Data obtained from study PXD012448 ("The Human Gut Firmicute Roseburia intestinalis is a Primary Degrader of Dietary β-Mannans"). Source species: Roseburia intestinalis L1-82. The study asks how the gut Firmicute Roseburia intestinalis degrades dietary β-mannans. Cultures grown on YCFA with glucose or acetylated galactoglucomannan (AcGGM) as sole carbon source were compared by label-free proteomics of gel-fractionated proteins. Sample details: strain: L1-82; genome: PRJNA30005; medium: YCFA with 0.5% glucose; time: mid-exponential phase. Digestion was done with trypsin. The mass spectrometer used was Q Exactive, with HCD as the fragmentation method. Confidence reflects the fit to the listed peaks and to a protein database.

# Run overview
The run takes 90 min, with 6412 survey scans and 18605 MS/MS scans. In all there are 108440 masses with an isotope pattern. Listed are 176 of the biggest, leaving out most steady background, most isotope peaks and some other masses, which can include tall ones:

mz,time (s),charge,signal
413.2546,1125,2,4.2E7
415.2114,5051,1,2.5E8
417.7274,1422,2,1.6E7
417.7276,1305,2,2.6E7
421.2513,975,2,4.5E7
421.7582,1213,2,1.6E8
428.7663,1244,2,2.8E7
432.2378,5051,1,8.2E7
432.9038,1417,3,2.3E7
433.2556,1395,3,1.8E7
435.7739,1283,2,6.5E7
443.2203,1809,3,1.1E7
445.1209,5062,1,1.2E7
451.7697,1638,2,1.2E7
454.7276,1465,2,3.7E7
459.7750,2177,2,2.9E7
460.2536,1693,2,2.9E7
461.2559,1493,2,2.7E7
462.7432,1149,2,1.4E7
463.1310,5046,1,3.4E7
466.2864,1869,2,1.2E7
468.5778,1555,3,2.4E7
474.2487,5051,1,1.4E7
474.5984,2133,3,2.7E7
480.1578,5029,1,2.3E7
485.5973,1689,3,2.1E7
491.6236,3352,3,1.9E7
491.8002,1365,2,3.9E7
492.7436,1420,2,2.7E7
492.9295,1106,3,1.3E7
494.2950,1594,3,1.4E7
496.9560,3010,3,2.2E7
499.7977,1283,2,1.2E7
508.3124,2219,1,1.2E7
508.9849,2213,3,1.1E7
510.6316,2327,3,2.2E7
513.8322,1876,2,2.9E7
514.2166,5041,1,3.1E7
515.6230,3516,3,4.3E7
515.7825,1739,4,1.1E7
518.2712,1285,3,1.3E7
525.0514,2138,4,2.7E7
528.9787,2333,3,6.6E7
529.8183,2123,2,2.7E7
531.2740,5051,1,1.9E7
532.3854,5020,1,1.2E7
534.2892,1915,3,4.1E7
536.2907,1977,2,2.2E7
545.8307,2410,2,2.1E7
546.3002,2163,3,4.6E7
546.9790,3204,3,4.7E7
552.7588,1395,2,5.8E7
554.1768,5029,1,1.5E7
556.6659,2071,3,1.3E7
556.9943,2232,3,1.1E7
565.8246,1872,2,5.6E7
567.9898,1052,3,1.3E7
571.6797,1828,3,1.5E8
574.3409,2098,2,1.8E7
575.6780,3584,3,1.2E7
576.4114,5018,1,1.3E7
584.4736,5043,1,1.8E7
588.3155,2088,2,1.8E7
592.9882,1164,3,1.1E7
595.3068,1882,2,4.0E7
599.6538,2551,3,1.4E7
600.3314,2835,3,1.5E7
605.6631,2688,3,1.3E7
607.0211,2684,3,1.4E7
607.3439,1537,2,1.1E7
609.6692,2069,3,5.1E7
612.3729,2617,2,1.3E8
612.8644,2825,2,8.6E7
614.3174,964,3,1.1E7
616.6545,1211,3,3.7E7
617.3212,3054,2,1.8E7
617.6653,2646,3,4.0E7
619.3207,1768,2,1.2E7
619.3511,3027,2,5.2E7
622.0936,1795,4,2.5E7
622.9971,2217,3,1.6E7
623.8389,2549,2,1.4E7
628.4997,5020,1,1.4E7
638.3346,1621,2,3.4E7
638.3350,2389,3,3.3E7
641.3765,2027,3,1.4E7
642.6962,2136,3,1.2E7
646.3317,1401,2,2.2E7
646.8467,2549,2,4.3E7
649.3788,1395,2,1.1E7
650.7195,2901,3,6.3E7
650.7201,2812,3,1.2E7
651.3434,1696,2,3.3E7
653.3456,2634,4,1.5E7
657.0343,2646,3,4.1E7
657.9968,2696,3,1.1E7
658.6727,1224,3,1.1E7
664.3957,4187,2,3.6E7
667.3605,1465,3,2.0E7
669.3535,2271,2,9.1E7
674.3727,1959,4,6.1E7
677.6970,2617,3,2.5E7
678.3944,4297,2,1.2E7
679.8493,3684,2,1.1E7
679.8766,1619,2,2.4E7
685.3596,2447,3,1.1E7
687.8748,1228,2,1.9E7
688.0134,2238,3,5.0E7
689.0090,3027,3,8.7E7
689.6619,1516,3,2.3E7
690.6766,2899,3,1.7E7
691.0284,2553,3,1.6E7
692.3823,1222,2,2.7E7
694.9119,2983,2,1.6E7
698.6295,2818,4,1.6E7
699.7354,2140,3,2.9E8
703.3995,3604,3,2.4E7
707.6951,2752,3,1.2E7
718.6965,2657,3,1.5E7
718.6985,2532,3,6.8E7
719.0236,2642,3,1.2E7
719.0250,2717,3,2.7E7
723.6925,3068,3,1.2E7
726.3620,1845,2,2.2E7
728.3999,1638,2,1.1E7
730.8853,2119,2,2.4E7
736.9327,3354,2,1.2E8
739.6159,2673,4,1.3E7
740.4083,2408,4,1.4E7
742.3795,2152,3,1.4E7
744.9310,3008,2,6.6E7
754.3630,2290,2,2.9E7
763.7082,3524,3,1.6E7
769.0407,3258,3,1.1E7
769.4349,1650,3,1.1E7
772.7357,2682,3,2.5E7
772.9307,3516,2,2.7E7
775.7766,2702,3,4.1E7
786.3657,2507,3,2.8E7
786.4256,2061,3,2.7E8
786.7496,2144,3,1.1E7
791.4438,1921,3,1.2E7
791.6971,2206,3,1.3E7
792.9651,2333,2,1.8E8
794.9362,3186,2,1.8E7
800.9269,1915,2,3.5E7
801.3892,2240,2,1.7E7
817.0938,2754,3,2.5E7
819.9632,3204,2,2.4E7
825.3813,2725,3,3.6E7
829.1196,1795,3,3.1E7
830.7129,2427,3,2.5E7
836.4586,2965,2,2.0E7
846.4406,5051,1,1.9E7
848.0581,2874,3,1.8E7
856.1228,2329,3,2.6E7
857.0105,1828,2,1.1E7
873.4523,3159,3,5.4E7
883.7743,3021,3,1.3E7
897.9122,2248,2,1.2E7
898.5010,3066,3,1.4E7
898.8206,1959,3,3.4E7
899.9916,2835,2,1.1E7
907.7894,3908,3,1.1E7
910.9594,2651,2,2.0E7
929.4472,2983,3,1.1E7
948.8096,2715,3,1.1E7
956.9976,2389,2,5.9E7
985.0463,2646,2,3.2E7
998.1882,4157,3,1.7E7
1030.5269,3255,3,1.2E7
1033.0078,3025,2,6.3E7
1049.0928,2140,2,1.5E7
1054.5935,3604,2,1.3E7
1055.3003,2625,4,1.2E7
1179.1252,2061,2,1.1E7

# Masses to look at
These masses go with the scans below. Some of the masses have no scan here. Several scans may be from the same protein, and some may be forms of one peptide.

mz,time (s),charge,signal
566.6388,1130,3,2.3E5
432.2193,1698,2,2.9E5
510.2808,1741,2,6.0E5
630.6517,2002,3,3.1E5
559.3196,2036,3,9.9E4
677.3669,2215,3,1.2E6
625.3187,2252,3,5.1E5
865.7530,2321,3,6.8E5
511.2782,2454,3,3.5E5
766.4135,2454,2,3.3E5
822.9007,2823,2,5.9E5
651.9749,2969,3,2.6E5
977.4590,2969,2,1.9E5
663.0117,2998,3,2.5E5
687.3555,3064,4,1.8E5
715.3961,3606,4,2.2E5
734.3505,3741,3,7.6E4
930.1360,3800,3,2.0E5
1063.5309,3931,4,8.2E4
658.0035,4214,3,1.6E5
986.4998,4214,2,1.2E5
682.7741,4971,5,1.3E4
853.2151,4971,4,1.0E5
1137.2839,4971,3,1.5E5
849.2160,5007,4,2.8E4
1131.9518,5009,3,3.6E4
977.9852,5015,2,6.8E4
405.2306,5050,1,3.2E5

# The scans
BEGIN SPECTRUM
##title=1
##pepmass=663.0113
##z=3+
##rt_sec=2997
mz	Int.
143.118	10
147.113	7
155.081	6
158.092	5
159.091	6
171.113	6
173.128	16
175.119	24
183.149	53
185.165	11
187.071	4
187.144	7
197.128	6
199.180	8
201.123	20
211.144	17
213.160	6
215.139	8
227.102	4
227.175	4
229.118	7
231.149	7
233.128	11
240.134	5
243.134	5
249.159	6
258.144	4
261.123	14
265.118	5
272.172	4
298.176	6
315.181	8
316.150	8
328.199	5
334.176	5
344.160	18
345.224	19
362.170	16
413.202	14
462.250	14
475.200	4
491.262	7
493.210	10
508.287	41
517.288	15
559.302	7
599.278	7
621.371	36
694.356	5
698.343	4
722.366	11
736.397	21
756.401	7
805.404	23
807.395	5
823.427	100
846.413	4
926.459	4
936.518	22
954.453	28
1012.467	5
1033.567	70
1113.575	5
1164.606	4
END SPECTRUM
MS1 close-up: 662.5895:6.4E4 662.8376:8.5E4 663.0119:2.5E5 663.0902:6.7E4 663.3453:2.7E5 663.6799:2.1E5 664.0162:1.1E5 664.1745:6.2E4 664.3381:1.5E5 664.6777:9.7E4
Assigned peaks: 175.119 = y1+; 345.224 = y3+; 508.287 = y4+; 621.371 = y5+; 736.397 = y6+; 936.518 = y8+; 1033.567 = y9+; 517.288 = y9++; 315.181 = b2+; 158.092 = b2++; 462.250 = b3+; 559.302 = b4+; 722.366 = b5+; 954.453 = b7+; 328.199 = y3-NH3+; 491.262 = y4-NH3+; 805.404 = b6-H2O+; 926.459 = a7+; 143.118 = internal-GL-CO; 171.113 = internal-GL; 173.128 = internal-IS-CO; 183.149 = internal-PI-CO; 201.123 = internal-IS; 211.144 = internal-PI; 229.118 = internal-DI; 233.128 = internal-PY-CO; 261.123 = internal-PY; 265.118 = internal-YT; 298.176 = internal-PIS; 316.150 = internal-ISD; 334.176 = internal-IYG; 344.160 = internal-PYT-H2O; 362.170 = internal-PYT; 413.202 = internal-PISD; 493.210 = internal-PYTM; 159.091 = imm W
Proposed peptides:
1. KWFPYTMPISDIYGLR	very high, 99%
Protein: Aminotransferase, class V (ROSINTL182_08085, C7GDT3)

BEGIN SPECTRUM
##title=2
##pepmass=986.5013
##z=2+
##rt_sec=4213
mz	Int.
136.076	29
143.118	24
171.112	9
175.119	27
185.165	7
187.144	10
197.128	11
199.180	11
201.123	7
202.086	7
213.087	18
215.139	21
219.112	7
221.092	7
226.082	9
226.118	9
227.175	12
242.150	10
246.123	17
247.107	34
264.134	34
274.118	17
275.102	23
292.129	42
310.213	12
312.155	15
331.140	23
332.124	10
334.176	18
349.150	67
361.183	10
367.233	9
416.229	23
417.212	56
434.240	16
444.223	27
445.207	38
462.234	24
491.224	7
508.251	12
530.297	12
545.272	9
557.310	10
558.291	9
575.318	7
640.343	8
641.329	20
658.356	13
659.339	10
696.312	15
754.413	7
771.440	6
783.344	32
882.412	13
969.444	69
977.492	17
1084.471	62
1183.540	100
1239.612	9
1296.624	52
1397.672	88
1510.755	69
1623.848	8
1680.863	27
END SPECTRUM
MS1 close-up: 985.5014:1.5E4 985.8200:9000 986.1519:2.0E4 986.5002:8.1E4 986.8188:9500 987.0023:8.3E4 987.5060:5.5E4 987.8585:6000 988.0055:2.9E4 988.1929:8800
Assigned peaks: 175.119 = y1+; 361.183 = y3+; 508.251 = y4+; 696.312 = y6+; 783.344 = y7+; 882.412 = y8+; 969.444 = y9+; 1084.471 = y10+; 1183.540 = y11+; 1296.624 = y12+; 1397.672 = y13+; 1510.755 = y14+; 1623.848 = y15+; 1680.863 = y16+; 292.129 = b2+; 349.150 = b3+; 462.234 = b4+; 575.318 = b5+; 491.224 = y4-NH3+; 274.118 = b2-H2O+; 275.102 = b2-NH3+; 331.140 = b3-H2O+; 332.124 = b3-NH3+; 444.223 = b4-H2O+; 445.207 = b4-NH3+; 557.310 = b5-H2O+; 558.291 = b5-NH3+; 658.356 = b6-H2O+; 659.339 = b6-NH3+; 771.440 = b7-H2O+; 264.134 = a2+; 434.240 = a4+; 977.492 = prec-H2O++; 143.118 = internal-GI-CO; 171.112 = internal-GI; 187.144 = internal-LT-CO; 197.128 = internal-LT-H2O; 199.180 = internal-IL-CO; 215.139 = internal-LT; 221.092 = internal-YG; 227.175 = internal-IL; 334.176 = internal-YGI; 136.076 = imm Y
Proposed peptides:
1. QYGILTIVDSVSGMFGER	very high, 99%
Protein: Aminotransferase, class V (ROSINTL182_08085, C7GDT3)

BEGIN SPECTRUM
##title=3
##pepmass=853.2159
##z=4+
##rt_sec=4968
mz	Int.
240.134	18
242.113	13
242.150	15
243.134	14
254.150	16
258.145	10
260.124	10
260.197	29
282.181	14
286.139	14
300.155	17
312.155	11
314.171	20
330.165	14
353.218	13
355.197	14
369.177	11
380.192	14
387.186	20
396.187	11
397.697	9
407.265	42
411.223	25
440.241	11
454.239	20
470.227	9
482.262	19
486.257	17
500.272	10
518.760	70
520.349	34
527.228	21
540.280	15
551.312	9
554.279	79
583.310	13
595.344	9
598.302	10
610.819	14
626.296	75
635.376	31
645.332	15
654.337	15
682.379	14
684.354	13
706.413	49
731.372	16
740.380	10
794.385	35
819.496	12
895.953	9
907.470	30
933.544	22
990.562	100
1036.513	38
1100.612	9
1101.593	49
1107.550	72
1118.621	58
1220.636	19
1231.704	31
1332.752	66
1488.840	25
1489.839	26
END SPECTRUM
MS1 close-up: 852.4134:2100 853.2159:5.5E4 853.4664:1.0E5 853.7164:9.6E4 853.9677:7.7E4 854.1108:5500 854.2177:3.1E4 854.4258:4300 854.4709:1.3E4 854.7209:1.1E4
Assigned peaks: 260.197 = y2+; 407.265 = y3+; 520.349 = y4+; 635.376 = y5+; 706.413 = y6+; 819.496 = y7+; 933.544 = y8+; 990.562 = y9+; 1118.621 = y10+; 1231.704 = y11+; 1332.752 = y12+; 1488.840 = y14+; 243.134 = b2+; 380.192 = b3+; 527.228 = b4+; 626.296 = b5+; 794.385 = b7+; 397.697 = b7++; 907.470 = b8+; 454.239 = b8++; 1036.513 = b9+; 518.760 = b9++; 1107.550 = b10+; 554.279 = b10++; 1220.636 = b11+; 610.819 = b11++; 654.337 = b12++; 740.380 = b14++; 1100.612 = y10-H2O+; 1101.593 = y10-NH3+; 645.332 = b12-H2O++; 731.372 = b14-H2O++; 895.953 = b17-H2O++; 598.302 = a5+; 240.134 = internal-GVT-H2O; 242.113 = internal-SAT-H2O; 242.150 = internal-LQ; 258.145 = internal-GVT; 260.124 = internal-SAT; 282.181 = internal-PAL; 286.139 = internal-DLG; 300.155 = internal-LAD; 312.155 = internal-LTD-H2O; 314.171 = internal-ALE; 330.165 = internal-LTD; 387.186 = internal-TDLG; 411.223 = internal-PALE; 482.262 = internal-PALEA; 595.344 = internal-PALEAL; 1489.839 = y14+ isotope
Proposed peptides:
1. LEHM(ox)VPALEALSATLTDLGVTLQGNLADLFLK	very high, 99%
Protein: Aminotransferase, class V (ROSINTL182_08085, C7GDT3)

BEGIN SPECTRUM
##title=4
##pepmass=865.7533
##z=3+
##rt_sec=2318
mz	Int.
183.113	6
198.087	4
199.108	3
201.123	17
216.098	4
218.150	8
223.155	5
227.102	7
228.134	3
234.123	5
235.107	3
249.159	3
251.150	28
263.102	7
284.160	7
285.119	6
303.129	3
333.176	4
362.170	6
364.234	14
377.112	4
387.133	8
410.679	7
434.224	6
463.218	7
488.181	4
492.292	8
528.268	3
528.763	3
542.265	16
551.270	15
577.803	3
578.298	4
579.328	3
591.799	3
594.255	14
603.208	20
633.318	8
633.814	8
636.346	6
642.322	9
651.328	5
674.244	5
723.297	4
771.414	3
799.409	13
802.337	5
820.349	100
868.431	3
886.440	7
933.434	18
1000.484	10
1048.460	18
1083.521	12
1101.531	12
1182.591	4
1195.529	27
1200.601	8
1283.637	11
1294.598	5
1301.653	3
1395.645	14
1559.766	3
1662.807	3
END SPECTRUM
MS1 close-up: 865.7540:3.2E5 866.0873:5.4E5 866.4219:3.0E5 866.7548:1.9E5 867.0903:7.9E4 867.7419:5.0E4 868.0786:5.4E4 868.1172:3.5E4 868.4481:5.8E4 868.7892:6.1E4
Assigned peaks: 218.150 = y2+; 333.176 = y3+; 434.224 = y4+; 594.255 = y5+; 723.297 = y6+; 820.349 = y7+; 410.679 = y7++; 933.434 = y8+; 1048.460 = y9+; 1195.529 = y10+; 1294.598 = y11+; 1395.645 = y12+; 251.150 = b2+; 364.234 = b3+; 492.292 = b4+; 579.328 = b5+; 636.346 = b6+; 799.409 = b7+; 886.440 = b8+; 1000.484 = b9+; 1101.531 = b10+; 551.270 = b10++; 1200.601 = b11+; 1301.653 = b12+; 651.328 = b12++; 1662.807 = b15+; 201.123 = y2-NH3+; 802.337 = y7-H2O+; 868.431 = b8-H2O+; 1083.521 = b10-H2O+; 542.265 = b10-H2O++; 1182.591 = b11-H2O+; 591.799 = b11-H2O++; 1283.637 = b12-H2O+; 642.322 = b12-H2O++; 223.155 = a2+; 771.414 = a7+; 198.087 = internal-QS-H2O; 199.108 = internal-PE-CO; 216.098 = internal-QS; 227.102 = internal-PE; 235.107 = internal-FD-CO; 263.102 = internal-FD; 285.119 = internal-SNT-H2O; 303.129 = internal-SNT; 362.170 = internal-VFD; 377.112 = internal-C(cam)TD; 387.133 = internal-PEC(cam); 463.218 = internal-TVFD; 488.181 = internal-PEC(cam)T; 603.208 = internal-PEC(cam)TD; 674.244 = internal-PEC(cam)TDA
Proposed peptides:
1. LHLQSGYSNTVTVFDIPEC(cam)TDAK	very high, 99%
Protein: Aminotransferase, class V (ROSINTL182_08085, C7GDT3)

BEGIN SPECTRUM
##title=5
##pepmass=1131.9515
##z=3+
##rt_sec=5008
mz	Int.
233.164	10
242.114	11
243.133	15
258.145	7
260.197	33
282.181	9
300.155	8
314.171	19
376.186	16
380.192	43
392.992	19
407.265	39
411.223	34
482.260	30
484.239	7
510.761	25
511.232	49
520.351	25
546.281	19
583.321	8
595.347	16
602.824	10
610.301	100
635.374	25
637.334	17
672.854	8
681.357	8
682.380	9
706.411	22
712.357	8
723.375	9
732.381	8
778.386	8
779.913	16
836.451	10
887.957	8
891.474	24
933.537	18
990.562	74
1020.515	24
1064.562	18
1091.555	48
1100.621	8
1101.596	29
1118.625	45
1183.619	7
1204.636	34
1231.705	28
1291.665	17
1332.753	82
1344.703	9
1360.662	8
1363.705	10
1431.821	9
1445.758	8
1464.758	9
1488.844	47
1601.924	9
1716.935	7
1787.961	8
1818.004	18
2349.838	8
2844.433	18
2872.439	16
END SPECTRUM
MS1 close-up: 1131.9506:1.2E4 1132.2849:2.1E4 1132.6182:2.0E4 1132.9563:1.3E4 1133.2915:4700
Against scan 3, the neutral mass is about 16.00 Da lighter. Recurring here: that scan's y5+, y6+, y8+, y9+, y10+, y11+, y12+ and y14+. Shifted by that mass: scan 3's b4+ to 511.232, b5+ to 610.301, b7+ to 778.386, b8+ to 891.474, b9+ to 1020.515.
Assigned peaks: 260.197 = y2+; 407.265 = y3+; 520.351 = y4+; 635.374 = y5+; 706.411 = y6+; 933.537 = y8+; 990.562 = y9+; 1118.625 = y10+; 1231.705 = y11+; 1332.753 = y12+; 1431.821 = y13+; 1488.844 = y14+; 1601.924 = y15+; 1716.935 = y16+; 1818.004 = y17+; 243.133 = b2+; 380.192 = b3+; 511.232 = b4+; 610.301 = b5+; 778.386 = b7+; 891.474 = b8+; 1020.515 = b9+; 510.761 = b9++; 1091.555 = b10+; 546.281 = b10++; 1204.636 = b11+; 602.824 = b11++; 1291.665 = b12+; 732.381 = b14++; 1344.703 = b26++; 1100.621 = y10-H2O+; 1101.596 = y10-NH3+; 637.334 = b12-H2O++; 672.854 = b13-H2O++; 1445.758 = b14-H2O+; 723.375 = b14-H2O++; 779.913 = b15-H2O++; 887.957 = b17-H2O++; 258.145 = internal-GVT; 282.181 = internal-PAL; 300.155 = internal-LAD; 314.171 = internal-ALE; 376.186 = internal-DLF; 411.223 = internal-PALE; 482.260 = internal-PALEA; 595.347 = internal-PALEAL
Proposed peptides:
1. LEHMVPALEALSATLTDLGVTLQGNLADLFLK	very high, 99%
Protein: Aminotransferase, class V (ROSINTL182_08085, C7GDT3)

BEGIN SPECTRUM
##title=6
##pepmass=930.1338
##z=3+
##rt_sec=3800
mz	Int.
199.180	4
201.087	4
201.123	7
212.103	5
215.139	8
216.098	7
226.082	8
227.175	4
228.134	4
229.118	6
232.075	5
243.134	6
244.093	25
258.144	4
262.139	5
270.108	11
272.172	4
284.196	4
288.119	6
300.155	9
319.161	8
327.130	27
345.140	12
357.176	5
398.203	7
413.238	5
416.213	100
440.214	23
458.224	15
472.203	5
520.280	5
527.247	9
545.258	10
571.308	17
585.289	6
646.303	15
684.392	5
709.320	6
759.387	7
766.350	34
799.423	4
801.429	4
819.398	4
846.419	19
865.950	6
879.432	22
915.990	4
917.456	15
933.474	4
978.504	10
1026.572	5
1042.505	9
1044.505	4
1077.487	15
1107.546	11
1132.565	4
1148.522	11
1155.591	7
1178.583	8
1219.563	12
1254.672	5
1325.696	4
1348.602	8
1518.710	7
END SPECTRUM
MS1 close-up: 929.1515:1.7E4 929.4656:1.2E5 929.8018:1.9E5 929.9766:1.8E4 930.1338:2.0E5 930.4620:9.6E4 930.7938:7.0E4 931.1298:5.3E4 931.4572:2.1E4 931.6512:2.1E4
Assigned peaks: 262.139 = y2+; 319.161 = y3+; 416.213 = y4+; 545.258 = y5+; 646.303 = y6+; 759.387 = y7+; 846.419 = y8+; 917.456 = y9+; 1077.487 = y10+; 1148.522 = y11+; 1219.563 = y12+; 1348.602 = y13+; 1518.710 = y15+; 244.093 = b2+; 345.140 = b3+; 458.224 = b4+; 571.308 = b5+; 684.392 = b6+; 799.423 = b7+; 1042.505 = b10+; 1155.591 = b11+; 1325.696 = b13+; 398.203 = y4-H2O+; 527.247 = y5-H2O+; 226.082 = b2-H2O+; 327.130 = b3-H2O+; 440.214 = b4-H2O+; 216.098 = a2+; 199.180 = internal-LI-CO; 201.087 = internal-EA; 201.123 = internal-SL; 215.139 = internal-TL; 227.175 = internal-LI; 229.118 = internal-LD; 232.075 = internal-AC(cam); 243.134 = internal-LE; 270.108 = internal-PGD; 284.196 = internal-GIL; 300.155 = internal-EGI; 357.176 = internal-GEGI; 413.238 = internal-EGIL
Proposed peptides:
1. NETLILDGEGILGLEAAC(cam)ASLTEPGDK via the M+2 peak	very high, 99%
Protein: Aminotransferase, class V (ROSINTL182_08085, C7GDT3)

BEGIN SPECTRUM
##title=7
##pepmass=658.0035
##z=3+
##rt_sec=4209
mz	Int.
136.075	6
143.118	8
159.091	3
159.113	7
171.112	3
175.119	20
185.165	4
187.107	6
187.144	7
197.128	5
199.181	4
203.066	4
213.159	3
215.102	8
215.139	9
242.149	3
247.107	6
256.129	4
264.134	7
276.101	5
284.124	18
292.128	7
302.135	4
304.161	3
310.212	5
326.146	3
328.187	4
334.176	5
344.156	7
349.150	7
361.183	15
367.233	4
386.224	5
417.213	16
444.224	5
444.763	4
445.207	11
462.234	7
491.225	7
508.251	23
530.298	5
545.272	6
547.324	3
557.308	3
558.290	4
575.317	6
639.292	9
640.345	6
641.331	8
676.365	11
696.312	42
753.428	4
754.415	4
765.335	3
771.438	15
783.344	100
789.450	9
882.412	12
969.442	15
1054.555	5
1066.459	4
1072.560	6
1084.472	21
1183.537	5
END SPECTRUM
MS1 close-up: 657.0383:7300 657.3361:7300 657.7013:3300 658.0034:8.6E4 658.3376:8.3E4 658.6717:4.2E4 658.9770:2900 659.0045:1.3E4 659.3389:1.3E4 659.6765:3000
Same neutral mass as scan 2, at another charge and at about the same time. The peaks in common include that scan's y3+, y4+, y6+, y7+, y8+, y9+, y10+ and y11+.
Assigned peaks: 175.119 = y1+; 304.161 = y2+; 361.183 = y3+; 508.251 = y4+; 639.292 = y5+; 696.312 = y6+; 783.344 = y7+; 882.412 = y8+; 969.442 = y9+; 1084.472 = y10+; 1183.537 = y11+; 292.128 = b2+; 349.150 = b3+; 462.234 = b4+; 575.317 = b5+; 676.365 = b6+; 789.450 = b7+; 344.156 = y3-NH3+; 491.225 = y4-NH3+; 765.335 = y7-H2O+; 1066.459 = y10-H2O+; 444.224 = b4-H2O+; 445.207 = b4-NH3+; 557.308 = b5-H2O+; 558.290 = b5-NH3+; 771.438 = b7-H2O+; 1072.560 = b10-H2O+; 264.134 = a2+; 547.324 = a5+; 143.118 = internal-GI-CO; 159.113 = internal-SV-CO; 171.112 = internal-GI; 185.165 = internal-IV-CO; 187.107 = internal-SV; 187.144 = internal-LT-CO; 197.128 = internal-LT-H2O; 203.066 = internal-DS; 213.159 = internal-IV; 215.102 = internal-VD; 215.139 = internal-LT; 276.101 = internal-SGM; 284.124 = internal-VDS-H2O; 302.135 = internal-VDS; 328.187 = internal-IVD; 334.176 = internal-YGI; 136.075 = imm Y
Proposed peptides:
1. QYGILTIVDSVSGMFGER	very high, 99%
Protein: Aminotransferase, class V (ROSINTL182_08085, C7GDT3)

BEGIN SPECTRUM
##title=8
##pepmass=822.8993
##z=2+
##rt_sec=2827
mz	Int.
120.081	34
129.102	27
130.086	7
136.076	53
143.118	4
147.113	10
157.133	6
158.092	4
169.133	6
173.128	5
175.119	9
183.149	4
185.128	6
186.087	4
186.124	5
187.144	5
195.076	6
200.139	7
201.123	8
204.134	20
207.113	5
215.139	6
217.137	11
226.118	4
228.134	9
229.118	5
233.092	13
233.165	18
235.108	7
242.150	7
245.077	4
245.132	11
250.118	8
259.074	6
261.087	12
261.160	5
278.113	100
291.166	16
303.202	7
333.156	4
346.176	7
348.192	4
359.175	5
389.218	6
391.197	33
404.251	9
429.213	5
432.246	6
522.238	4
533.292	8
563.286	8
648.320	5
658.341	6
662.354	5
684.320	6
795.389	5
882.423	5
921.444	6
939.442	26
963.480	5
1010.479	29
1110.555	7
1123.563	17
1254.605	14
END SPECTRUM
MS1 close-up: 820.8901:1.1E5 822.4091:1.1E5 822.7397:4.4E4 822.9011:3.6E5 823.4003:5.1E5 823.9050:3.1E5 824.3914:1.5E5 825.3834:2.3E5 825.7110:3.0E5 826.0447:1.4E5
Assigned peaks: 147.113 = y1+; 204.134 = y2+; 291.166 = y3+; 404.251 = y4+; 533.292 = y5+; 648.320 = y6+; 795.389 = y7+; 882.423 = y8+; 939.442 = y9+; 1010.479 = y10+; 1123.563 = y11+; 1254.605 = y12+; 278.113 = b2+; 391.197 = b3+; 522.238 = b4+; 129.102 = y1-H2O+; 130.086 = y1-NH3+; 186.124 = y2-H2O+; 261.087 = b2-NH3+; 250.118 = a2+; 157.133 = internal-LA-CO; 173.128 = internal-LS-CO; 185.128 = internal-LA; 200.139 = internal-NI-CO; 201.123 = internal-LS; 207.113 = internal-SF-CO; 217.137 = internal-IM-CO; 228.134 = internal-NI; 235.108 = internal-SF; 242.150 = internal-LAG; 245.077 = internal-DE; 245.132 = internal-IM; 359.175 = internal-NIM; 120.081 = imm F; 136.076 = imm Y
Proposed peptides:
1. YNIMLAGSFDELSGK	very high, 99%
Protein: Aminotransferase, class V (ROSINTL182_08085, C7GDT3)

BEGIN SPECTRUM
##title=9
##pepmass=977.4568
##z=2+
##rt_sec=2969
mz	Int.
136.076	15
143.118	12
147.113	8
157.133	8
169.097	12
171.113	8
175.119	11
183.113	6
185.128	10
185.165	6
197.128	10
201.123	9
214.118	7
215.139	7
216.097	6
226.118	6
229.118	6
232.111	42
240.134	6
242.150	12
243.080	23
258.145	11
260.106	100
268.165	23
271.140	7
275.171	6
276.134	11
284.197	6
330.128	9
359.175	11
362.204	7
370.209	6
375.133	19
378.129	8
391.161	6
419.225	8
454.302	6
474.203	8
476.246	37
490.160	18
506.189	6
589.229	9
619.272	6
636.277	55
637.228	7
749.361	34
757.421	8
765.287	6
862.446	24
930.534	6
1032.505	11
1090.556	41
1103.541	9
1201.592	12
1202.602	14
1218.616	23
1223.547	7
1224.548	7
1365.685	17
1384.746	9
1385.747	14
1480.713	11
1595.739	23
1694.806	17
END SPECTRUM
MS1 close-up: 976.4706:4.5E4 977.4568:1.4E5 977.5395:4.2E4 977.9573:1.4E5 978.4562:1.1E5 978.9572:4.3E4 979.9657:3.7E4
Assigned peaks: 147.113 = y1+; 275.171 = y2+; 362.204 = y3+; 419.225 = y4+; 476.246 = y5+; 636.277 = y6+; 749.361 = y7+; 862.446 = y8+; 1090.556 = y10+; 1218.616 = y11+; 1365.685 = y12+; 1480.713 = y13+; 1595.739 = y14+; 1694.806 = y15+; 260.106 = b2+; 359.175 = b3+; 474.203 = b4+; 589.229 = b5+; 258.145 = y2-NH3+; 1201.592 = y11-NH3+; 232.111 = a2+; 201.123 = internal-ID-CO; 216.097 = internal-SQ; 229.118 = internal-ID; 242.150 = internal-QI; 276.134 = internal-FQ; 330.128 = internal-VDD; 375.133 = internal-C(cam)VD; 378.129 = internal-DDF; 391.161 = internal-DFQ; 490.160 = internal-C(cam)VDD; 506.189 = internal-DDFQ; 1202.602 = y11-NH3+ isotope
Proposed peptides:
1. VC(cam)VDDFQIDLLC(cam)GGSQK	very high, 99%
Protein: Aminotransferase, class V (ROSINTL182_08085, C7GDT3)

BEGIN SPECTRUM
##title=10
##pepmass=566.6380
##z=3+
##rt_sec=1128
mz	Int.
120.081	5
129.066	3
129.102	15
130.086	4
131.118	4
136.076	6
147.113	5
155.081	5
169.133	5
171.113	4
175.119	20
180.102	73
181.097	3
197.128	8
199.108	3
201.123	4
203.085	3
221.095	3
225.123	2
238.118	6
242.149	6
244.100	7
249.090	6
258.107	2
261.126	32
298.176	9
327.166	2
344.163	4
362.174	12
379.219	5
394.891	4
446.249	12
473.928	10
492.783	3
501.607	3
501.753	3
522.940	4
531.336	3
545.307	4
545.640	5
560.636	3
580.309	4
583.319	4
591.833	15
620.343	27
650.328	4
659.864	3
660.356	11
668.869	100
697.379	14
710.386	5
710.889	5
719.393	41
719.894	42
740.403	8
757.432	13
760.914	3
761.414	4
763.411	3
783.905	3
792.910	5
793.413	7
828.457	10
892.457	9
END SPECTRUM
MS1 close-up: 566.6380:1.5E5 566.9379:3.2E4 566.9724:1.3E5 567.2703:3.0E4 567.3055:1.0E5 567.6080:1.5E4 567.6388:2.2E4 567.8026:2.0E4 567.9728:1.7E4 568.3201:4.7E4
Assigned peaks: 175.119 = y1+; 531.336 = y4+; 757.432 = y6+; 379.219 = y6++; 492.783 = y8++; 591.833 = y10++; 620.343 = y11++; 668.869 = y12++; 446.249 = y12+++; 719.393 = y13++; 792.910 = y14++; 261.126 = b2+; 362.174 = b3+; 740.403 = y6-NH3+; 583.319 = y10-NH3++; 659.864 = y12-H2O++; 660.356 = y12-NH3++; 710.386 = y13-H2O++; 760.914 = y14-CH4SO++; 783.905 = y14-H2O++; 197.128 = b2-CH4SO+; 298.176 = b3-CH4SO+; 344.163 = b3-H2O+; 545.307 = prec-CH4SO+++; 560.636 = prec-H2O+++; 155.081 = internal-PG; 171.113 = internal-TP-CO; 181.097 = internal-TP-H2O; 199.108 = internal-TP; 201.123 = internal-TV; 221.095 = internal-M(ox)T-CO; 249.090 = internal-M(ox)T; 327.166 = internal-PTQ; 580.309 = internal-PGPTQV; 545.640 = prec-CH4SO+++ isotope; 710.889 = y13-H2O++ isotope; 719.894 = y13++ isotope; 761.414 = y14-CH4SO++ isotope; 793.413 = y14++ isotope
Proposed peptides:
1. IM(ox)TPGPTQVPETVRR	very high, 99%
Protein: Aminotransferase, class V (ROSINTL182_08085, C7GDT3)

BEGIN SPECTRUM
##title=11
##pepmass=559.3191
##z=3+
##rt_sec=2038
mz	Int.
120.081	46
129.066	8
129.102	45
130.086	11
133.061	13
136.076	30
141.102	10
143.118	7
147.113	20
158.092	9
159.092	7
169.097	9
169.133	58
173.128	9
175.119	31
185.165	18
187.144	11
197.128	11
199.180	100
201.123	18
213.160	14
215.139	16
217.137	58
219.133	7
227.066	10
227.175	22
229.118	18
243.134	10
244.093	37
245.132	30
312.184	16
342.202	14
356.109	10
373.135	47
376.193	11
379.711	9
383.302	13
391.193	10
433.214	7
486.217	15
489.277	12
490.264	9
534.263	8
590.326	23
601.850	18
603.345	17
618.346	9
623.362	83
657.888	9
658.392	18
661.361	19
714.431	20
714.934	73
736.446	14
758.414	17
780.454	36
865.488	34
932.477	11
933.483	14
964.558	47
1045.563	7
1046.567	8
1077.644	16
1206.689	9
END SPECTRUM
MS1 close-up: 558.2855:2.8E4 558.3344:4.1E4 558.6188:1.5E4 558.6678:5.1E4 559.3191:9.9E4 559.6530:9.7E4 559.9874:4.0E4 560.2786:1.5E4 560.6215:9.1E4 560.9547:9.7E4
Assigned peaks: 175.119 = y1+; 623.362 = y5+; 312.184 = y5++; 736.446 = y6+; 865.488 = y7+; 964.558 = y8+; 1077.644 = y9+; 1206.689 = y10+; 227.175 = b2+; 342.202 = b3+; 158.092 = y1-NH3+; 199.180 = a2+; 373.135 = internal-DQE; 486.217 = internal-IDQE
Proposed peptides:
1. IIDQEIVEIPHTIR	very high, 99%
Protein: YARHG domain-containing protein (RIL182_04135, C7GCM8)

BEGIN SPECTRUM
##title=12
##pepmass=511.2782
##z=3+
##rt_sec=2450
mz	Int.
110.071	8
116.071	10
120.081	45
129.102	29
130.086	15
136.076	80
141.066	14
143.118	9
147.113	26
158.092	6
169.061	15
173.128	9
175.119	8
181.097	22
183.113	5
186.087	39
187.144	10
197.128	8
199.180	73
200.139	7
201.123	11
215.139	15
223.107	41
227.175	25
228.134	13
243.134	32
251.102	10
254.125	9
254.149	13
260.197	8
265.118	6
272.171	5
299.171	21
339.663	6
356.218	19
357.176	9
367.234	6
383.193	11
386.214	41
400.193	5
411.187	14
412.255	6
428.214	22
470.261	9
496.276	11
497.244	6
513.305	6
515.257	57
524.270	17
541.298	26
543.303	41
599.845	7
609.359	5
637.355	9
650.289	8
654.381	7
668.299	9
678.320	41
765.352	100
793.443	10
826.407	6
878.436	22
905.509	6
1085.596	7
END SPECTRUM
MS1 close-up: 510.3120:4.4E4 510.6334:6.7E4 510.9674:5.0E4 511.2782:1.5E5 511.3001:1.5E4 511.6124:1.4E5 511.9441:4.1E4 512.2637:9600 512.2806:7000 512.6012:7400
Assigned peaks: 116.071 = y1+; 272.171 = y2+; 386.214 = y3+; 515.257 = y4+; 678.320 = y5+; 339.663 = y5++; 765.352 = y6+; 878.436 = y7+; 186.087 = b2+; 299.171 = b3+; 428.214 = b4+; 541.298 = b5+; 654.381 = b6+; 497.244 = y4-H2O+; 169.061 = b2-NH3+; 411.187 = b4-NH3+; 524.270 = b5-NH3+; 637.355 = b6-NH3+; 158.092 = a2+; 513.305 = a5+; 173.128 = internal-IS-CO; 183.113 = internal-IS-H2O; 199.180 = internal-LI-CO; 200.139 = internal-NL-CO; 201.123 = internal-IS; 215.139 = internal-LE-CO; 223.107 = internal-SY-CO; 227.175 = internal-LI; 228.134 = internal-NL; 243.134 = internal-LE; 251.102 = internal-SY; 356.218 = internal-LEL; 357.176 = internal-NLE; 400.193 = internal-ENR; 470.261 = internal-NLEL; 136.076 = imm Y
Proposed peptides:
1. ANLELIISYENRP	very high, 99%
Protein: YARHG domain-containing protein (RIL182_04135, C7GCM8)

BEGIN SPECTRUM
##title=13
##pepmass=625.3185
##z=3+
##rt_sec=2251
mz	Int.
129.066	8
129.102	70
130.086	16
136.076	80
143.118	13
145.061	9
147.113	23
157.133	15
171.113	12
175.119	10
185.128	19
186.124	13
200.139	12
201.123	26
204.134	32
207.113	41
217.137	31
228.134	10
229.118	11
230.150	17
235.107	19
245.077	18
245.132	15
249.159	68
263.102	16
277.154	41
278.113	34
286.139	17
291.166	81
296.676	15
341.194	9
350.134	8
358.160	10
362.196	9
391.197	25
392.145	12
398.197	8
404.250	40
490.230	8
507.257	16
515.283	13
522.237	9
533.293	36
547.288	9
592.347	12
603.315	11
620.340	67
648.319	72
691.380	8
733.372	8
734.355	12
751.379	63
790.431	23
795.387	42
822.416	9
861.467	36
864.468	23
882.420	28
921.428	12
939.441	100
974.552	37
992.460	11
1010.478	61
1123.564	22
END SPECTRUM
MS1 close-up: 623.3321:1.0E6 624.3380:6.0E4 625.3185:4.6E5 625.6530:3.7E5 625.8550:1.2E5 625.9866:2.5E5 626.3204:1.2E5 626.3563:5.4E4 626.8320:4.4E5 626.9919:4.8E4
Against scan 8, this peptide measures about 229.15 Da heavier. Shared peaks include that scan's y4+, y5+, y6+, y7+, y8+, y9+, y10+ and y11+. Moved by the same mass: that scan's b2+ to 507.257 (b4+ here), b3+ to 620.340 (b5+ here), b4+ to 751.379 (b6+ here).
Assigned peaks: 147.113 = y1+; 204.134 = y2+; 291.166 = y3+; 404.250 = y4+; 533.293 = y5+; 648.319 = y6+; 795.387 = y7+; 398.197 = y7++; 882.420 = y8+; 939.441 = y9+; 1010.478 = y10+; 1123.564 = y11+; 230.150 = b2+; 507.257 = b4+; 620.340 = b5+; 751.379 = b6+; 864.468 = b7+; 129.102 = y1-H2O+; 130.086 = y1-NH3+; 186.124 = y2-H2O+; 515.283 = y5-H2O+; 921.428 = y9-H2O+; 992.460 = y10-H2O+; 490.230 = b4-NH3+; 603.315 = b5-NH3+; 733.372 = b6-H2O+; 734.355 = b6-NH3+; 592.347 = a5+; 129.066 = internal-AG; 145.061 = internal-GS; 157.133 = internal-LA-CO; 185.128 = internal-LA; 200.139 = internal-NI-CO; 201.123 = internal-LS; 207.113 = internal-SF-CO; 217.137 = internal-IM-CO; 228.134 = internal-NI; 235.107 = internal-SF; 245.077 = internal-DE; 245.132 = internal-IM; 263.102 = internal-FD; 278.113 = internal-YN; 350.134 = internal-SFD; 358.160 = internal-DEL; 391.197 = internal-YNI; 392.145 = internal-FDE; 522.237 = internal-YNIM; 136.076 = imm Y
Proposed peptides:
1. TKYNIMLAGSFDELSGK	very high, 99%
Protein: Aminotransferase, class V (ROSINTL182_08085, C7GDT3)

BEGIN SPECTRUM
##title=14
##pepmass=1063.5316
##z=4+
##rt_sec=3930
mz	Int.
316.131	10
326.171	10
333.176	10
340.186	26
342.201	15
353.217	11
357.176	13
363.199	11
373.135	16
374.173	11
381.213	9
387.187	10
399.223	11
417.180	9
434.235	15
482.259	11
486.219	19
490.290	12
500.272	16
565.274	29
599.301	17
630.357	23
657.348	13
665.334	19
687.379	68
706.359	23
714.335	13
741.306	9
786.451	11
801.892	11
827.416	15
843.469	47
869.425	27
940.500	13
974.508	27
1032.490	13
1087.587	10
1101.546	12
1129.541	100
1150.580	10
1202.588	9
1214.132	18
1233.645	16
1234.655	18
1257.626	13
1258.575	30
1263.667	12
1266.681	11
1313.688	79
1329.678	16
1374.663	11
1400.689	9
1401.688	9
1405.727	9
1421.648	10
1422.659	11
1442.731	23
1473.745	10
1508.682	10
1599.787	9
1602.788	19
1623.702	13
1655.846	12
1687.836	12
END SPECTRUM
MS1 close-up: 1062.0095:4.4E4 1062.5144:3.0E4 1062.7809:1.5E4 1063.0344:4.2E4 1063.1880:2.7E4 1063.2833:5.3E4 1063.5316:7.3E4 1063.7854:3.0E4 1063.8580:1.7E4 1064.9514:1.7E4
Assigned peaks: 490.290 = y4+; 706.359 = y6+; 869.425 = y7+; 1032.490 = y8+; 1129.541 = y9+; 565.274 = y9++; 1258.575 = y10+; 1421.648 = y11+; 1508.682 = y12+; 1623.702 = y13+; 342.201 = b3+; 599.301 = b5+; 940.500 = b8+; 1214.132 = b21++; 1263.667 = b22++; 1405.727 = b25-NH3++; 340.186 = internal-EIP; 357.176 = internal-IDQ; 373.135 = internal-DQE; 486.219 = internal-IDQE; 741.306 = internal-PYYSET; 1422.659 = y11+ isotope
Proposed peptides:
1. IIDQEIVEIPHTIRDYLSSFGVVDSYEPYYSETLEK via the M+3 peak	high, 90%
Protein: YARHG domain-containing protein (RIL182_04135, C7GCM8)

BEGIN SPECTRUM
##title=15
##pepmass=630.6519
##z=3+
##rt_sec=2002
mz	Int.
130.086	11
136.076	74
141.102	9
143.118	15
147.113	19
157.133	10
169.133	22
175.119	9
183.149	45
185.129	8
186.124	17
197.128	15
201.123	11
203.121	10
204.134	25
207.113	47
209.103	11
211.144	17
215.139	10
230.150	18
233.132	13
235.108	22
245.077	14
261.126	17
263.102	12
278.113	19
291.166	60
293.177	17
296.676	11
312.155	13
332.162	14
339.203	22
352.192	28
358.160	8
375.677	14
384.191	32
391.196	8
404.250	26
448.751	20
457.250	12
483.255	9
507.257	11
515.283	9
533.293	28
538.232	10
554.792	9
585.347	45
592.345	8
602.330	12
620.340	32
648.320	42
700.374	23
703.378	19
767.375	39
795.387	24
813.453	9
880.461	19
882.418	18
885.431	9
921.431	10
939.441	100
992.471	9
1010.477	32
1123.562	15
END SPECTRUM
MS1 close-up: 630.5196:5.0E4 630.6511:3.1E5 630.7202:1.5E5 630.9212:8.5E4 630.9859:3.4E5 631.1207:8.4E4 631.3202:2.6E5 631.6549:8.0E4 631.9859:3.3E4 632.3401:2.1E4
Relative to scan 13, the neutral mass is about 16.00 Da heavier. Shared peaks include scan 13's y4+, y5+, y6+, y7+, y8+, y9+, y10+ and y11+. Moved by the same mass: that scan's b6+ to 767.375, b7+ to 880.461.
Assigned peaks: 147.113 = y1+; 204.134 = y2+; 291.166 = y3+; 404.250 = y4+; 533.293 = y5+; 648.320 = y6+; 795.387 = y7+; 882.418 = y8+; 939.441 = y9+; 1010.477 = y10+; 1123.562 = y11+; 230.150 = b2+; 507.257 = b4+; 620.340 = b5+; 767.375 = b6+; 384.191 = b6++; 880.461 = b7+; 130.086 = y1-NH3+; 186.124 = y2-H2O+; 515.283 = y5-H2O+; 921.431 = y9-H2O+; 992.471 = y10-H2O+; 602.330 = b5-H2O+; 703.378 = b6-CH4SO+; 375.677 = b6-NH3++; 592.345 = a5+; 157.133 = internal-LA-CO; 185.129 = internal-LA; 201.123 = internal-LS; 207.113 = internal-SF-CO; 233.132 = internal-IM(ox)-CO; 235.108 = internal-SF; 245.077 = internal-DE; 261.126 = internal-IM(ox); 263.102 = internal-FD; 278.113 = internal-YN; 332.162 = internal-M(ox)LA; 358.160 = internal-DEL; 391.196 = internal-YNI; 538.232 = internal-YNIM(ox); 136.076 = imm Y
Proposed peptides:
1. TKYNIM(ox)LAGSFDELSGK	very high, 99%
Protein: Aminotransferase, class V (ROSINTL182_08085, C7GDT3)

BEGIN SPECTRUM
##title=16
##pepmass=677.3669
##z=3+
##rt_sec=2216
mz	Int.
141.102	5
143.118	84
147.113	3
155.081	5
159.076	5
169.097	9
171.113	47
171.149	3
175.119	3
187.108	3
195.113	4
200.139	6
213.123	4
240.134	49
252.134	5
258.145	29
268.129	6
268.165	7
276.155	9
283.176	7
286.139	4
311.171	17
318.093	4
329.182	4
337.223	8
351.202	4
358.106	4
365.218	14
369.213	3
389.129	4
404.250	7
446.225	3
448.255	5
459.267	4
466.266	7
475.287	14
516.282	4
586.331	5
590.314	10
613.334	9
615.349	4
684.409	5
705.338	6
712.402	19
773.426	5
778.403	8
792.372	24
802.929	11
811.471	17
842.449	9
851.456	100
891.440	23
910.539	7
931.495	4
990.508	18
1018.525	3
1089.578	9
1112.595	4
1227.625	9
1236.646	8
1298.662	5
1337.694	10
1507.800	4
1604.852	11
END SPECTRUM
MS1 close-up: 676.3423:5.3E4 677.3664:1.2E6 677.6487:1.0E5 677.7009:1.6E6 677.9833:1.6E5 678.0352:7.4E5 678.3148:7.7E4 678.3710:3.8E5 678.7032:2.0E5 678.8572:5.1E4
Assigned peaks: 147.113 = y1+; 276.155 = y2+; 404.250 = y3+; 475.287 = y4+; 590.314 = y5+; 705.338 = y6+; 792.372 = y7+; 891.440 = y8+; 446.225 = y8++; 990.508 = y9+; 1089.578 = y10+; 1236.646 = y11+; 1337.694 = y12+; 1507.800 = y14+; 1604.852 = y15+; 802.929 = y15++; 851.456 = y16++; 171.113 = b2+; 258.145 = b3+; 329.182 = b4+; 842.449 = y16-H2O++; 240.134 = b3-H2O+; 311.171 = b4-H2O+; 143.118 = a2+; 141.102 = internal-AP-CO; 155.081 = internal-PG; 159.076 = internal-SA; 169.097 = internal-AP; 187.108 = internal-VS; 195.113 = internal-PP; 200.139 = internal-AK; 252.134 = internal-PPG; 268.165 = internal-PGL; 318.093 = internal-SDD; 365.218 = internal-PPGL; 369.213 = internal-PGLT; 389.129 = internal-SDDA; 466.266 = internal-PPGLT; 516.282 = internal-PGLTF; 613.334 = internal-PPGLTF; 615.349 = internal-PGLTFV
Proposed peptides:
1. AVSAPPGLTFVVVSDDAKEK	very high, 99%
Protein: Aminotransferase, class V (ROSINTL182_08085, C7GDT3)

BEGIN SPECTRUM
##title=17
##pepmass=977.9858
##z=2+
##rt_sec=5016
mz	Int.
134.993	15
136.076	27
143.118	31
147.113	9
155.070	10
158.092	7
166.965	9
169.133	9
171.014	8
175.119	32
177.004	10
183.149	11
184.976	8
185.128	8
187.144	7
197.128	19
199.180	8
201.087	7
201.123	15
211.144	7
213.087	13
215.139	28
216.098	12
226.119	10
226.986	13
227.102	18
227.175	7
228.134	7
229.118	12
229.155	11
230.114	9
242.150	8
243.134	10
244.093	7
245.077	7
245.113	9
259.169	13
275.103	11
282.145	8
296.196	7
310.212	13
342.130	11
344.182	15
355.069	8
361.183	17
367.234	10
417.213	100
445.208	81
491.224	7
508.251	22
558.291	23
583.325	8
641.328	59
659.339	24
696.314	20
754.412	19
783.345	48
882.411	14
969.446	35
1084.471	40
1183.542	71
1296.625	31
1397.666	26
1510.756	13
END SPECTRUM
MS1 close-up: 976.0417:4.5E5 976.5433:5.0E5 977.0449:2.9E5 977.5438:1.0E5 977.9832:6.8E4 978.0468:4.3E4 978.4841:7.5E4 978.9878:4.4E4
Against scan 2, this peptide measures about 17.03 Da lighter. Shared peaks include scan 2's y7+, y8+, y9+, y10+, y11+, y12+, y13+ and y14+. Shifted by that mass: that scan's b2+ to 275.103, b4+ to 445.208, b5+ to 558.291.
Assigned peaks: 175.119 = y1+; 361.183 = y3+; 508.251 = y4+; 696.314 = y6+; 783.345 = y7+; 882.411 = y8+; 969.446 = y9+; 1084.471 = y10+; 1183.542 = y11+; 1296.625 = y12+; 1397.666 = y13+; 1510.756 = y14+; 275.103 = b2+; 445.208 = b4+; 558.291 = b5+; 659.339 = b6+; 158.092 = y1-NH3+; 491.224 = y4-NH3+; 641.328 = b6-H2O+; 754.412 = b7-H2O+; 417.213 = a4+; 187.144 = internal-LT-CO; 197.128 = internal-LT-H2O; 199.180 = internal-IL-CO; 215.139 = internal-LT; 227.175 = internal-IL; 136.076 = imm Y
Proposed peptides:
1. (pyro)-QYGILTIVDSVSGMFGER	very high, 99%
Protein: Aminotransferase, class V (ROSINTL182_08085, C7GDT3)

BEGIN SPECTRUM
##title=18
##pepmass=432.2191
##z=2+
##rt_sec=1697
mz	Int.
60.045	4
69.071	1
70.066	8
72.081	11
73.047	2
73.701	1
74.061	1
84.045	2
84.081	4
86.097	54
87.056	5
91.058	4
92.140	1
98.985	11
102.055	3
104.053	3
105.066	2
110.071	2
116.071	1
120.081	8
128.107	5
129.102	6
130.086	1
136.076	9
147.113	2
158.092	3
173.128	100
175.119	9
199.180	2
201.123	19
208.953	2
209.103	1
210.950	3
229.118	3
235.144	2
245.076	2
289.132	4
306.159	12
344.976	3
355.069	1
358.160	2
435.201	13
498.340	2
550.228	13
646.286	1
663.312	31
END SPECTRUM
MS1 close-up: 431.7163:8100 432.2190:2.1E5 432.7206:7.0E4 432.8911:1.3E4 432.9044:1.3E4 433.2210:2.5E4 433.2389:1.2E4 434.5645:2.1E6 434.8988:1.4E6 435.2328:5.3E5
Assigned peaks: 175.119 = y1+; 306.159 = y2+; 435.201 = y3+; 550.228 = y4+; 663.312 = y5+; 201.123 = b2+; 158.092 = y1-NH3+; 289.132 = y2-NH3+; 646.286 = y5-NH3+; 60.045 = a1+; 173.128 = a2+; 229.118 = internal-LD; 245.076 = internal-DE; 358.160 = internal-LDE; 84.045 = imm E-H2O; 86.097 = imm L/I; 102.055 = imm E; 104.053 = imm M
Proposed peptides:
1. SILDEMR	very high, 99%
Protein: Aminotransferase, class V (ROSINTL182_08085, C7GDT3)

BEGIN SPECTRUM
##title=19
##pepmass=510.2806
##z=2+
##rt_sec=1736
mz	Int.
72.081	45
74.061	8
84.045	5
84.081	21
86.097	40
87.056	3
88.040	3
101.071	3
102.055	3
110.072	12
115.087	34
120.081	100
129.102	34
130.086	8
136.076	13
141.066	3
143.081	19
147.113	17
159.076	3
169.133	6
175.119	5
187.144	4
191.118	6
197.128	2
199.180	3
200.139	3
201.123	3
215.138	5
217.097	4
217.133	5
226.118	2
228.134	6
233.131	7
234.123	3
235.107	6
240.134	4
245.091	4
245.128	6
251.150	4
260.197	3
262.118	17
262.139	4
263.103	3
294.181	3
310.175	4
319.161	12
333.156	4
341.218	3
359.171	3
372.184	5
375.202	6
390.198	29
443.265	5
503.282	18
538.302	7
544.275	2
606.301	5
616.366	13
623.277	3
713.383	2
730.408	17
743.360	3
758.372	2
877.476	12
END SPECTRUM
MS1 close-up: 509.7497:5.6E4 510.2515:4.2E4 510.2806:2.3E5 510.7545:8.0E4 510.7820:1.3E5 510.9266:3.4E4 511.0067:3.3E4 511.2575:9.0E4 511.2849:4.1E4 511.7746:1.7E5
Assigned peaks: 147.113 = y1+; 262.139 = y2+; 319.161 = y3+; 390.198 = y4+; 503.282 = y5+; 616.366 = y6+; 730.408 = y7+; 877.476 = y8+; 143.081 = b2+; 129.102 = y1-H2O+; 130.086 = y1-NH3+; 372.184 = y4-H2O+; 713.383 = y7-NH3+; 115.087 = a2+; 200.139 = internal-NL-CO; 228.134 = internal-NL; 234.123 = internal-FN-CO; 262.118 = internal-FN; 333.156 = internal-AFN; 341.218 = internal-NLI; 375.202 = internal-FNL; 84.081 = imm K-NH3; 86.097 = imm L/I; 87.056 = imm N; 88.040 = imm D; 120.081 = imm F
Proposed peptides:
1. AAFNLIAGDK	very high, 99%
Protein: Aminotransferase, class V (ROSINTL182_08085, C7GDT3)

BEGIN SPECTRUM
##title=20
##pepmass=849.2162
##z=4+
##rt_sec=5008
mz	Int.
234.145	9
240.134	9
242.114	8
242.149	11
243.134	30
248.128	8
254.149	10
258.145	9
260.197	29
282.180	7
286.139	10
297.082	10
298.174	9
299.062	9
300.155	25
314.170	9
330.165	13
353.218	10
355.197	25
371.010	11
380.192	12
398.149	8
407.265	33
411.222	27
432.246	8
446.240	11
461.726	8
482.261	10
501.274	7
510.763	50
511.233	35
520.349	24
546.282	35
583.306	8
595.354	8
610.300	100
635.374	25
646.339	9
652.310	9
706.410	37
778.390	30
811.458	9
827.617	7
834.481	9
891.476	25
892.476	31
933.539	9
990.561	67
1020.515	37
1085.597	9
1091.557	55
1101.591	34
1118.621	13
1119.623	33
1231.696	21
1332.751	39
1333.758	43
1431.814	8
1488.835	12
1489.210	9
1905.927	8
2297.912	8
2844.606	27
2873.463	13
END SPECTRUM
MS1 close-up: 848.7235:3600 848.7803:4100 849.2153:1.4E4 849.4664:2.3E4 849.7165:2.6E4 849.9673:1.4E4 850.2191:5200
The same neutral mass as scan 5, in a different charge state and at about the same time. The peaks in common include scan 5's y6+, y8+, y9+, y10+, y11+, y12+, y13+ and y14+.
Assigned peaks: 260.197 = y2+; 407.265 = y3+; 520.349 = y4+; 635.374 = y5+; 706.410 = y6+; 933.539 = y8+; 990.561 = y9+; 1118.621 = y10+; 1231.696 = y11+; 1332.751 = y12+; 1431.814 = y13+; 1488.835 = y14+; 243.134 = b2+; 380.192 = b3+; 511.233 = b4+; 610.300 = b5+; 778.390 = b7+; 891.476 = b8+; 446.240 = b8++; 1020.515 = b9+; 510.763 = b9++; 1091.557 = b10+; 546.282 = b10++; 646.339 = b12++; 1101.591 = y10-NH3+; 240.134 = internal-GVT-H2O; 242.149 = internal-LQ; 258.145 = internal-GVT; 282.180 = internal-PAL; 286.139 = internal-DLG; 300.155 = internal-LAD; 314.170 = internal-ALE; 330.165 = internal-LTD; 398.149 = internal-EHM; 411.222 = internal-PALE; 482.261 = internal-PALEA; 1333.758 = y12+ isotope
Proposed peptides:
1. LEHMVPALEALSATLTDLGVTLQGNLADLFLK	very high, 99%
Protein: Aminotransferase, class V (ROSINTL182_08085, C7GDT3)

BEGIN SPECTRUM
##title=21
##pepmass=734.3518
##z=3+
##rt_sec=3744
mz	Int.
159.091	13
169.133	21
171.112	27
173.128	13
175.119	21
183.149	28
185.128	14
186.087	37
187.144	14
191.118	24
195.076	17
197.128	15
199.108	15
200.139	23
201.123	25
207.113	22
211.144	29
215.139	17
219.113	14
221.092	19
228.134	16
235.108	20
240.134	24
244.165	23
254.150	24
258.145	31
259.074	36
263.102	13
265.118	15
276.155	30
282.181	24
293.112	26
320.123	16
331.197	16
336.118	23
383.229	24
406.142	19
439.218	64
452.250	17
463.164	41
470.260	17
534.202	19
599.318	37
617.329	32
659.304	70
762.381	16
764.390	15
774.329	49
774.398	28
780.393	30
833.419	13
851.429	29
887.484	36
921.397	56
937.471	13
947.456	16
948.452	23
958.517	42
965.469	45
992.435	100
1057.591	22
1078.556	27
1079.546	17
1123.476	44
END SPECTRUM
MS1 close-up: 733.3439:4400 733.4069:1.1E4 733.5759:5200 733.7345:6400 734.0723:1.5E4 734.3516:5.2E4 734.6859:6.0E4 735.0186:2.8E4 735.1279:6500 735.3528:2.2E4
Assigned peaks: 276.155 = y2+; 439.218 = y3+; 659.304 = y5+; 774.329 = y6+; 921.397 = y7+; 992.435 = y8+; 1123.476 = y9+; 199.108 = b2+; 383.229 = b4+; 470.260 = b5+; 617.329 = b6+; 780.393 = b7+; 851.429 = b8+; 965.469 = b9+; 1078.556 = b10+; 258.145 = y2-H2O+; 452.250 = b5-H2O+; 599.318 = b6-H2O+; 762.381 = b7-H2O+; 833.419 = b8-H2O+; 947.456 = b9-H2O+; 948.452 = b9-NH3+; 171.112 = a2+; 937.471 = a9+; 183.149 = internal-PI-CO; 185.128 = internal-IA; 186.087 = internal-AN; 191.118 = internal-AF-CO; 200.139 = internal-NL-CO; 207.113 = internal-SF-CO; 211.144 = internal-PI; 219.113 = internal-AF; 221.092 = internal-GY; 228.134 = internal-NL; 235.108 = internal-SF; 263.102 = internal-FD; 265.118 = internal-YE-CO; 282.181 = internal-PIA; 293.112 = internal-YE; 320.123 = internal-FDG; 336.118 = internal-DGY
Proposed peptides:
1. TPIASFYANLMAFDGYYEK	very high, 99%
Protein: Aminotransferase, class V (ROSINTL182_08085, C7GDT3)

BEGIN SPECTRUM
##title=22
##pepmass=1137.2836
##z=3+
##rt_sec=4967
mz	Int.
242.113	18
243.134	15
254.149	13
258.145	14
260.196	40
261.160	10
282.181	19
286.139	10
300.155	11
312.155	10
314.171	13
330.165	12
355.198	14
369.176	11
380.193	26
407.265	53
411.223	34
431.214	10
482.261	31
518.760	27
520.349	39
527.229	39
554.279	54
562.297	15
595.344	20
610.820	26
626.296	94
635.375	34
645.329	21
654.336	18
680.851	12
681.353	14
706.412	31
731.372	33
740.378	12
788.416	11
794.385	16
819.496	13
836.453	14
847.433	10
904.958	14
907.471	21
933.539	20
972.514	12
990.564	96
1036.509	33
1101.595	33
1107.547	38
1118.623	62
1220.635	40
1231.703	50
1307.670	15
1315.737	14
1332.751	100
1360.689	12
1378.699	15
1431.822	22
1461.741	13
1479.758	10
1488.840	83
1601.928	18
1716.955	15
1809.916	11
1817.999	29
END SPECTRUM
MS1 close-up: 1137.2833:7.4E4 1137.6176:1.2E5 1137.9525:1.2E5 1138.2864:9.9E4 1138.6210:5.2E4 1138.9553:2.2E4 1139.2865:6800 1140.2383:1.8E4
The same neutral mass as scan 3, in a different charge state and at about the same time. Shared peaks include that scan's y6+, y7+, y8+, y9+, y10+, y11+, y12+ and y14+.
Assigned peaks: 260.196 = y2+; 407.265 = y3+; 520.349 = y4+; 635.375 = y5+; 706.412 = y6+; 819.496 = y7+; 933.539 = y8+; 990.564 = y9+; 1118.623 = y10+; 1231.703 = y11+; 1332.751 = y12+; 1431.822 = y13+; 1488.840 = y14+; 1601.928 = y15+; 1716.955 = y16+; 1817.999 = y17+; 243.134 = b2+; 380.193 = b3+; 527.229 = b4+; 626.296 = b5+; 794.385 = b7+; 907.471 = b8+; 1036.509 = b9+; 518.760 = b9++; 1107.547 = b10+; 554.279 = b10++; 1220.635 = b11+; 610.820 = b11++; 1307.670 = b12+; 654.336 = b12++; 1378.699 = b13+; 1479.758 = b14+; 740.378 = b14++; 904.958 = b17++; 1101.595 = y10-NH3+; 562.297 = b5-CH4SO+; 972.514 = b9-CH4SO+; 645.329 = b12-H2O++; 1360.689 = b13-H2O+; 680.851 = b13-H2O++; 1461.741 = b14-H2O+; 731.372 = b14-H2O++; 258.145 = internal-GVT; 261.160 = internal-LF; 282.181 = internal-PAL; 286.139 = internal-DLG; 300.155 = internal-LAD; 312.155 = internal-LTD-H2O; 314.171 = internal-ALE; 330.165 = internal-LTD; 411.223 = internal-PALE; 431.214 = internal-TLTD; 482.261 = internal-PALEA; 595.344 = internal-PALEAL; 681.353 = b13-H2O++ isotope
Proposed peptides:
1. LEHM(ox)VPALEALSATLTDLGVTLQGNLADLFLK	very high, 99%
Protein: Aminotransferase, class V (ROSINTL182_08085, C7GDT3)

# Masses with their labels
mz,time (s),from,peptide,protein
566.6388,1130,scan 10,IM(ox)TPGPTQVPETVRR,"Aminotransferase, class V (C7GDT3)"
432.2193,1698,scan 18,SILDEMR,"Aminotransferase, class V (C7GDT3)"
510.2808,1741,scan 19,AAFNLIAGDK,"Aminotransferase, class V (C7GDT3)"
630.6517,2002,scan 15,TKYNIM(ox)LAGSFDELSGK,"Aminotransferase, class V (C7GDT3)"
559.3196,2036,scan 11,IIDQEIVEIPHTIR,YARHG domain-containing protein (C7GCM8)
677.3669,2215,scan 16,AVSAPPGLTFVVVSDDAKEK,"Aminotransferase, class V (C7GDT3)"
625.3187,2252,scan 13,TKYNIMLAGSFDELSGK,"Aminotransferase, class V (C7GDT3)"
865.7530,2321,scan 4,LHLQSGYSNTVTVFDIPEC(cam)TDAK,"Aminotransferase, class V (C7GDT3)"
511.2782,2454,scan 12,ANLELIISYENRP,YARHG domain-containing protein (C7GCM8)
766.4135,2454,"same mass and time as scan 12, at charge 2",ANLELIISYENRP,YARHG domain-containing protein (C7GCM8)
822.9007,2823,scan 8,YNIMLAGSFDELSGK,"Aminotransferase, class V (C7GDT3)"
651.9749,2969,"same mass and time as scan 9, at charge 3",VC(cam)VDDFQIDLLC(cam)GGSQK,"Aminotransferase, class V (C7GDT3)"
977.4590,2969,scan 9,VC(cam)VDDFQIDLLC(cam)GGSQK,"Aminotransferase, class V (C7GDT3)"
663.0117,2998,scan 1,KWFPYTMPISDIYGLR,"Aminotransferase, class V (C7GDT3)"
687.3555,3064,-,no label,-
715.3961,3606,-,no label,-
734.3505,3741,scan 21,TPIASFYANLMAFDGYYEK,"Aminotransferase, class V (C7GDT3)"
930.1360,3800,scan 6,NETLILDGEGILGLEAAC(cam)ASLTEPGDK via the M+2 peak,"Aminotransferase, class V (C7GDT3)"
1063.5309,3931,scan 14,IIDQEIVEIPHTIRDYLSSFGVVDSYEPYYSETLEK via the M+3 peak,YARHG domain-containing protein (C7GCM8)
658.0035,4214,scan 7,QYGILTIVDSVSGMFGER,"Aminotransferase, class V (C7GDT3)"
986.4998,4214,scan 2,QYGILTIVDSVSGMFGER,"Aminotransferase, class V (C7GDT3)"
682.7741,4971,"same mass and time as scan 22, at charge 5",LEHM(ox)VPALEALSATLTDLGVTLQGNLADLFLK,"Aminotransferase, class V (C7GDT3)"
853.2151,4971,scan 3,LEHM(ox)VPALEALSATLTDLGVTLQGNLADLFLK,"Aminotransferase, class V (C7GDT3)"
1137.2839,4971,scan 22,LEHM(ox)VPALEALSATLTDLGVTLQGNLADLFLK,"Aminotransferase, class V (C7GDT3)"
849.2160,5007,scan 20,LEHMVPALEALSATLTDLGVTLQGNLADLFLK,"Aminotransferase, class V (C7GDT3)"
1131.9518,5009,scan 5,LEHMVPALEALSATLTDLGVTLQGNLADLFLK,"Aminotransferase, class V (C7GDT3)"
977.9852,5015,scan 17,(pyro)-QYGILTIVDSVSGMFGER,"Aminotransferase, class V (C7GDT3)"
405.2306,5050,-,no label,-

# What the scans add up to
- Scans 1, 2, 3, 4, 5, 6, 7, 8, 9, 10, 13, 15, 16, 17, 18, 19, 20, 21 and 22: 13 peptides of Aminotransferase, class V (ROSINTL182_08085, C7GDT3). These scans cover residues 8-22, 56-82, 159-213, 219-263, 287-333 and 346-377 of its 384 residues.
- Scans 11, 12 and 14: 3 peptides of YARHG domain-containing protein (RIL182_04135, C7GCM8). These scans cover residues 330-365 and 538-550 of its 550 residues.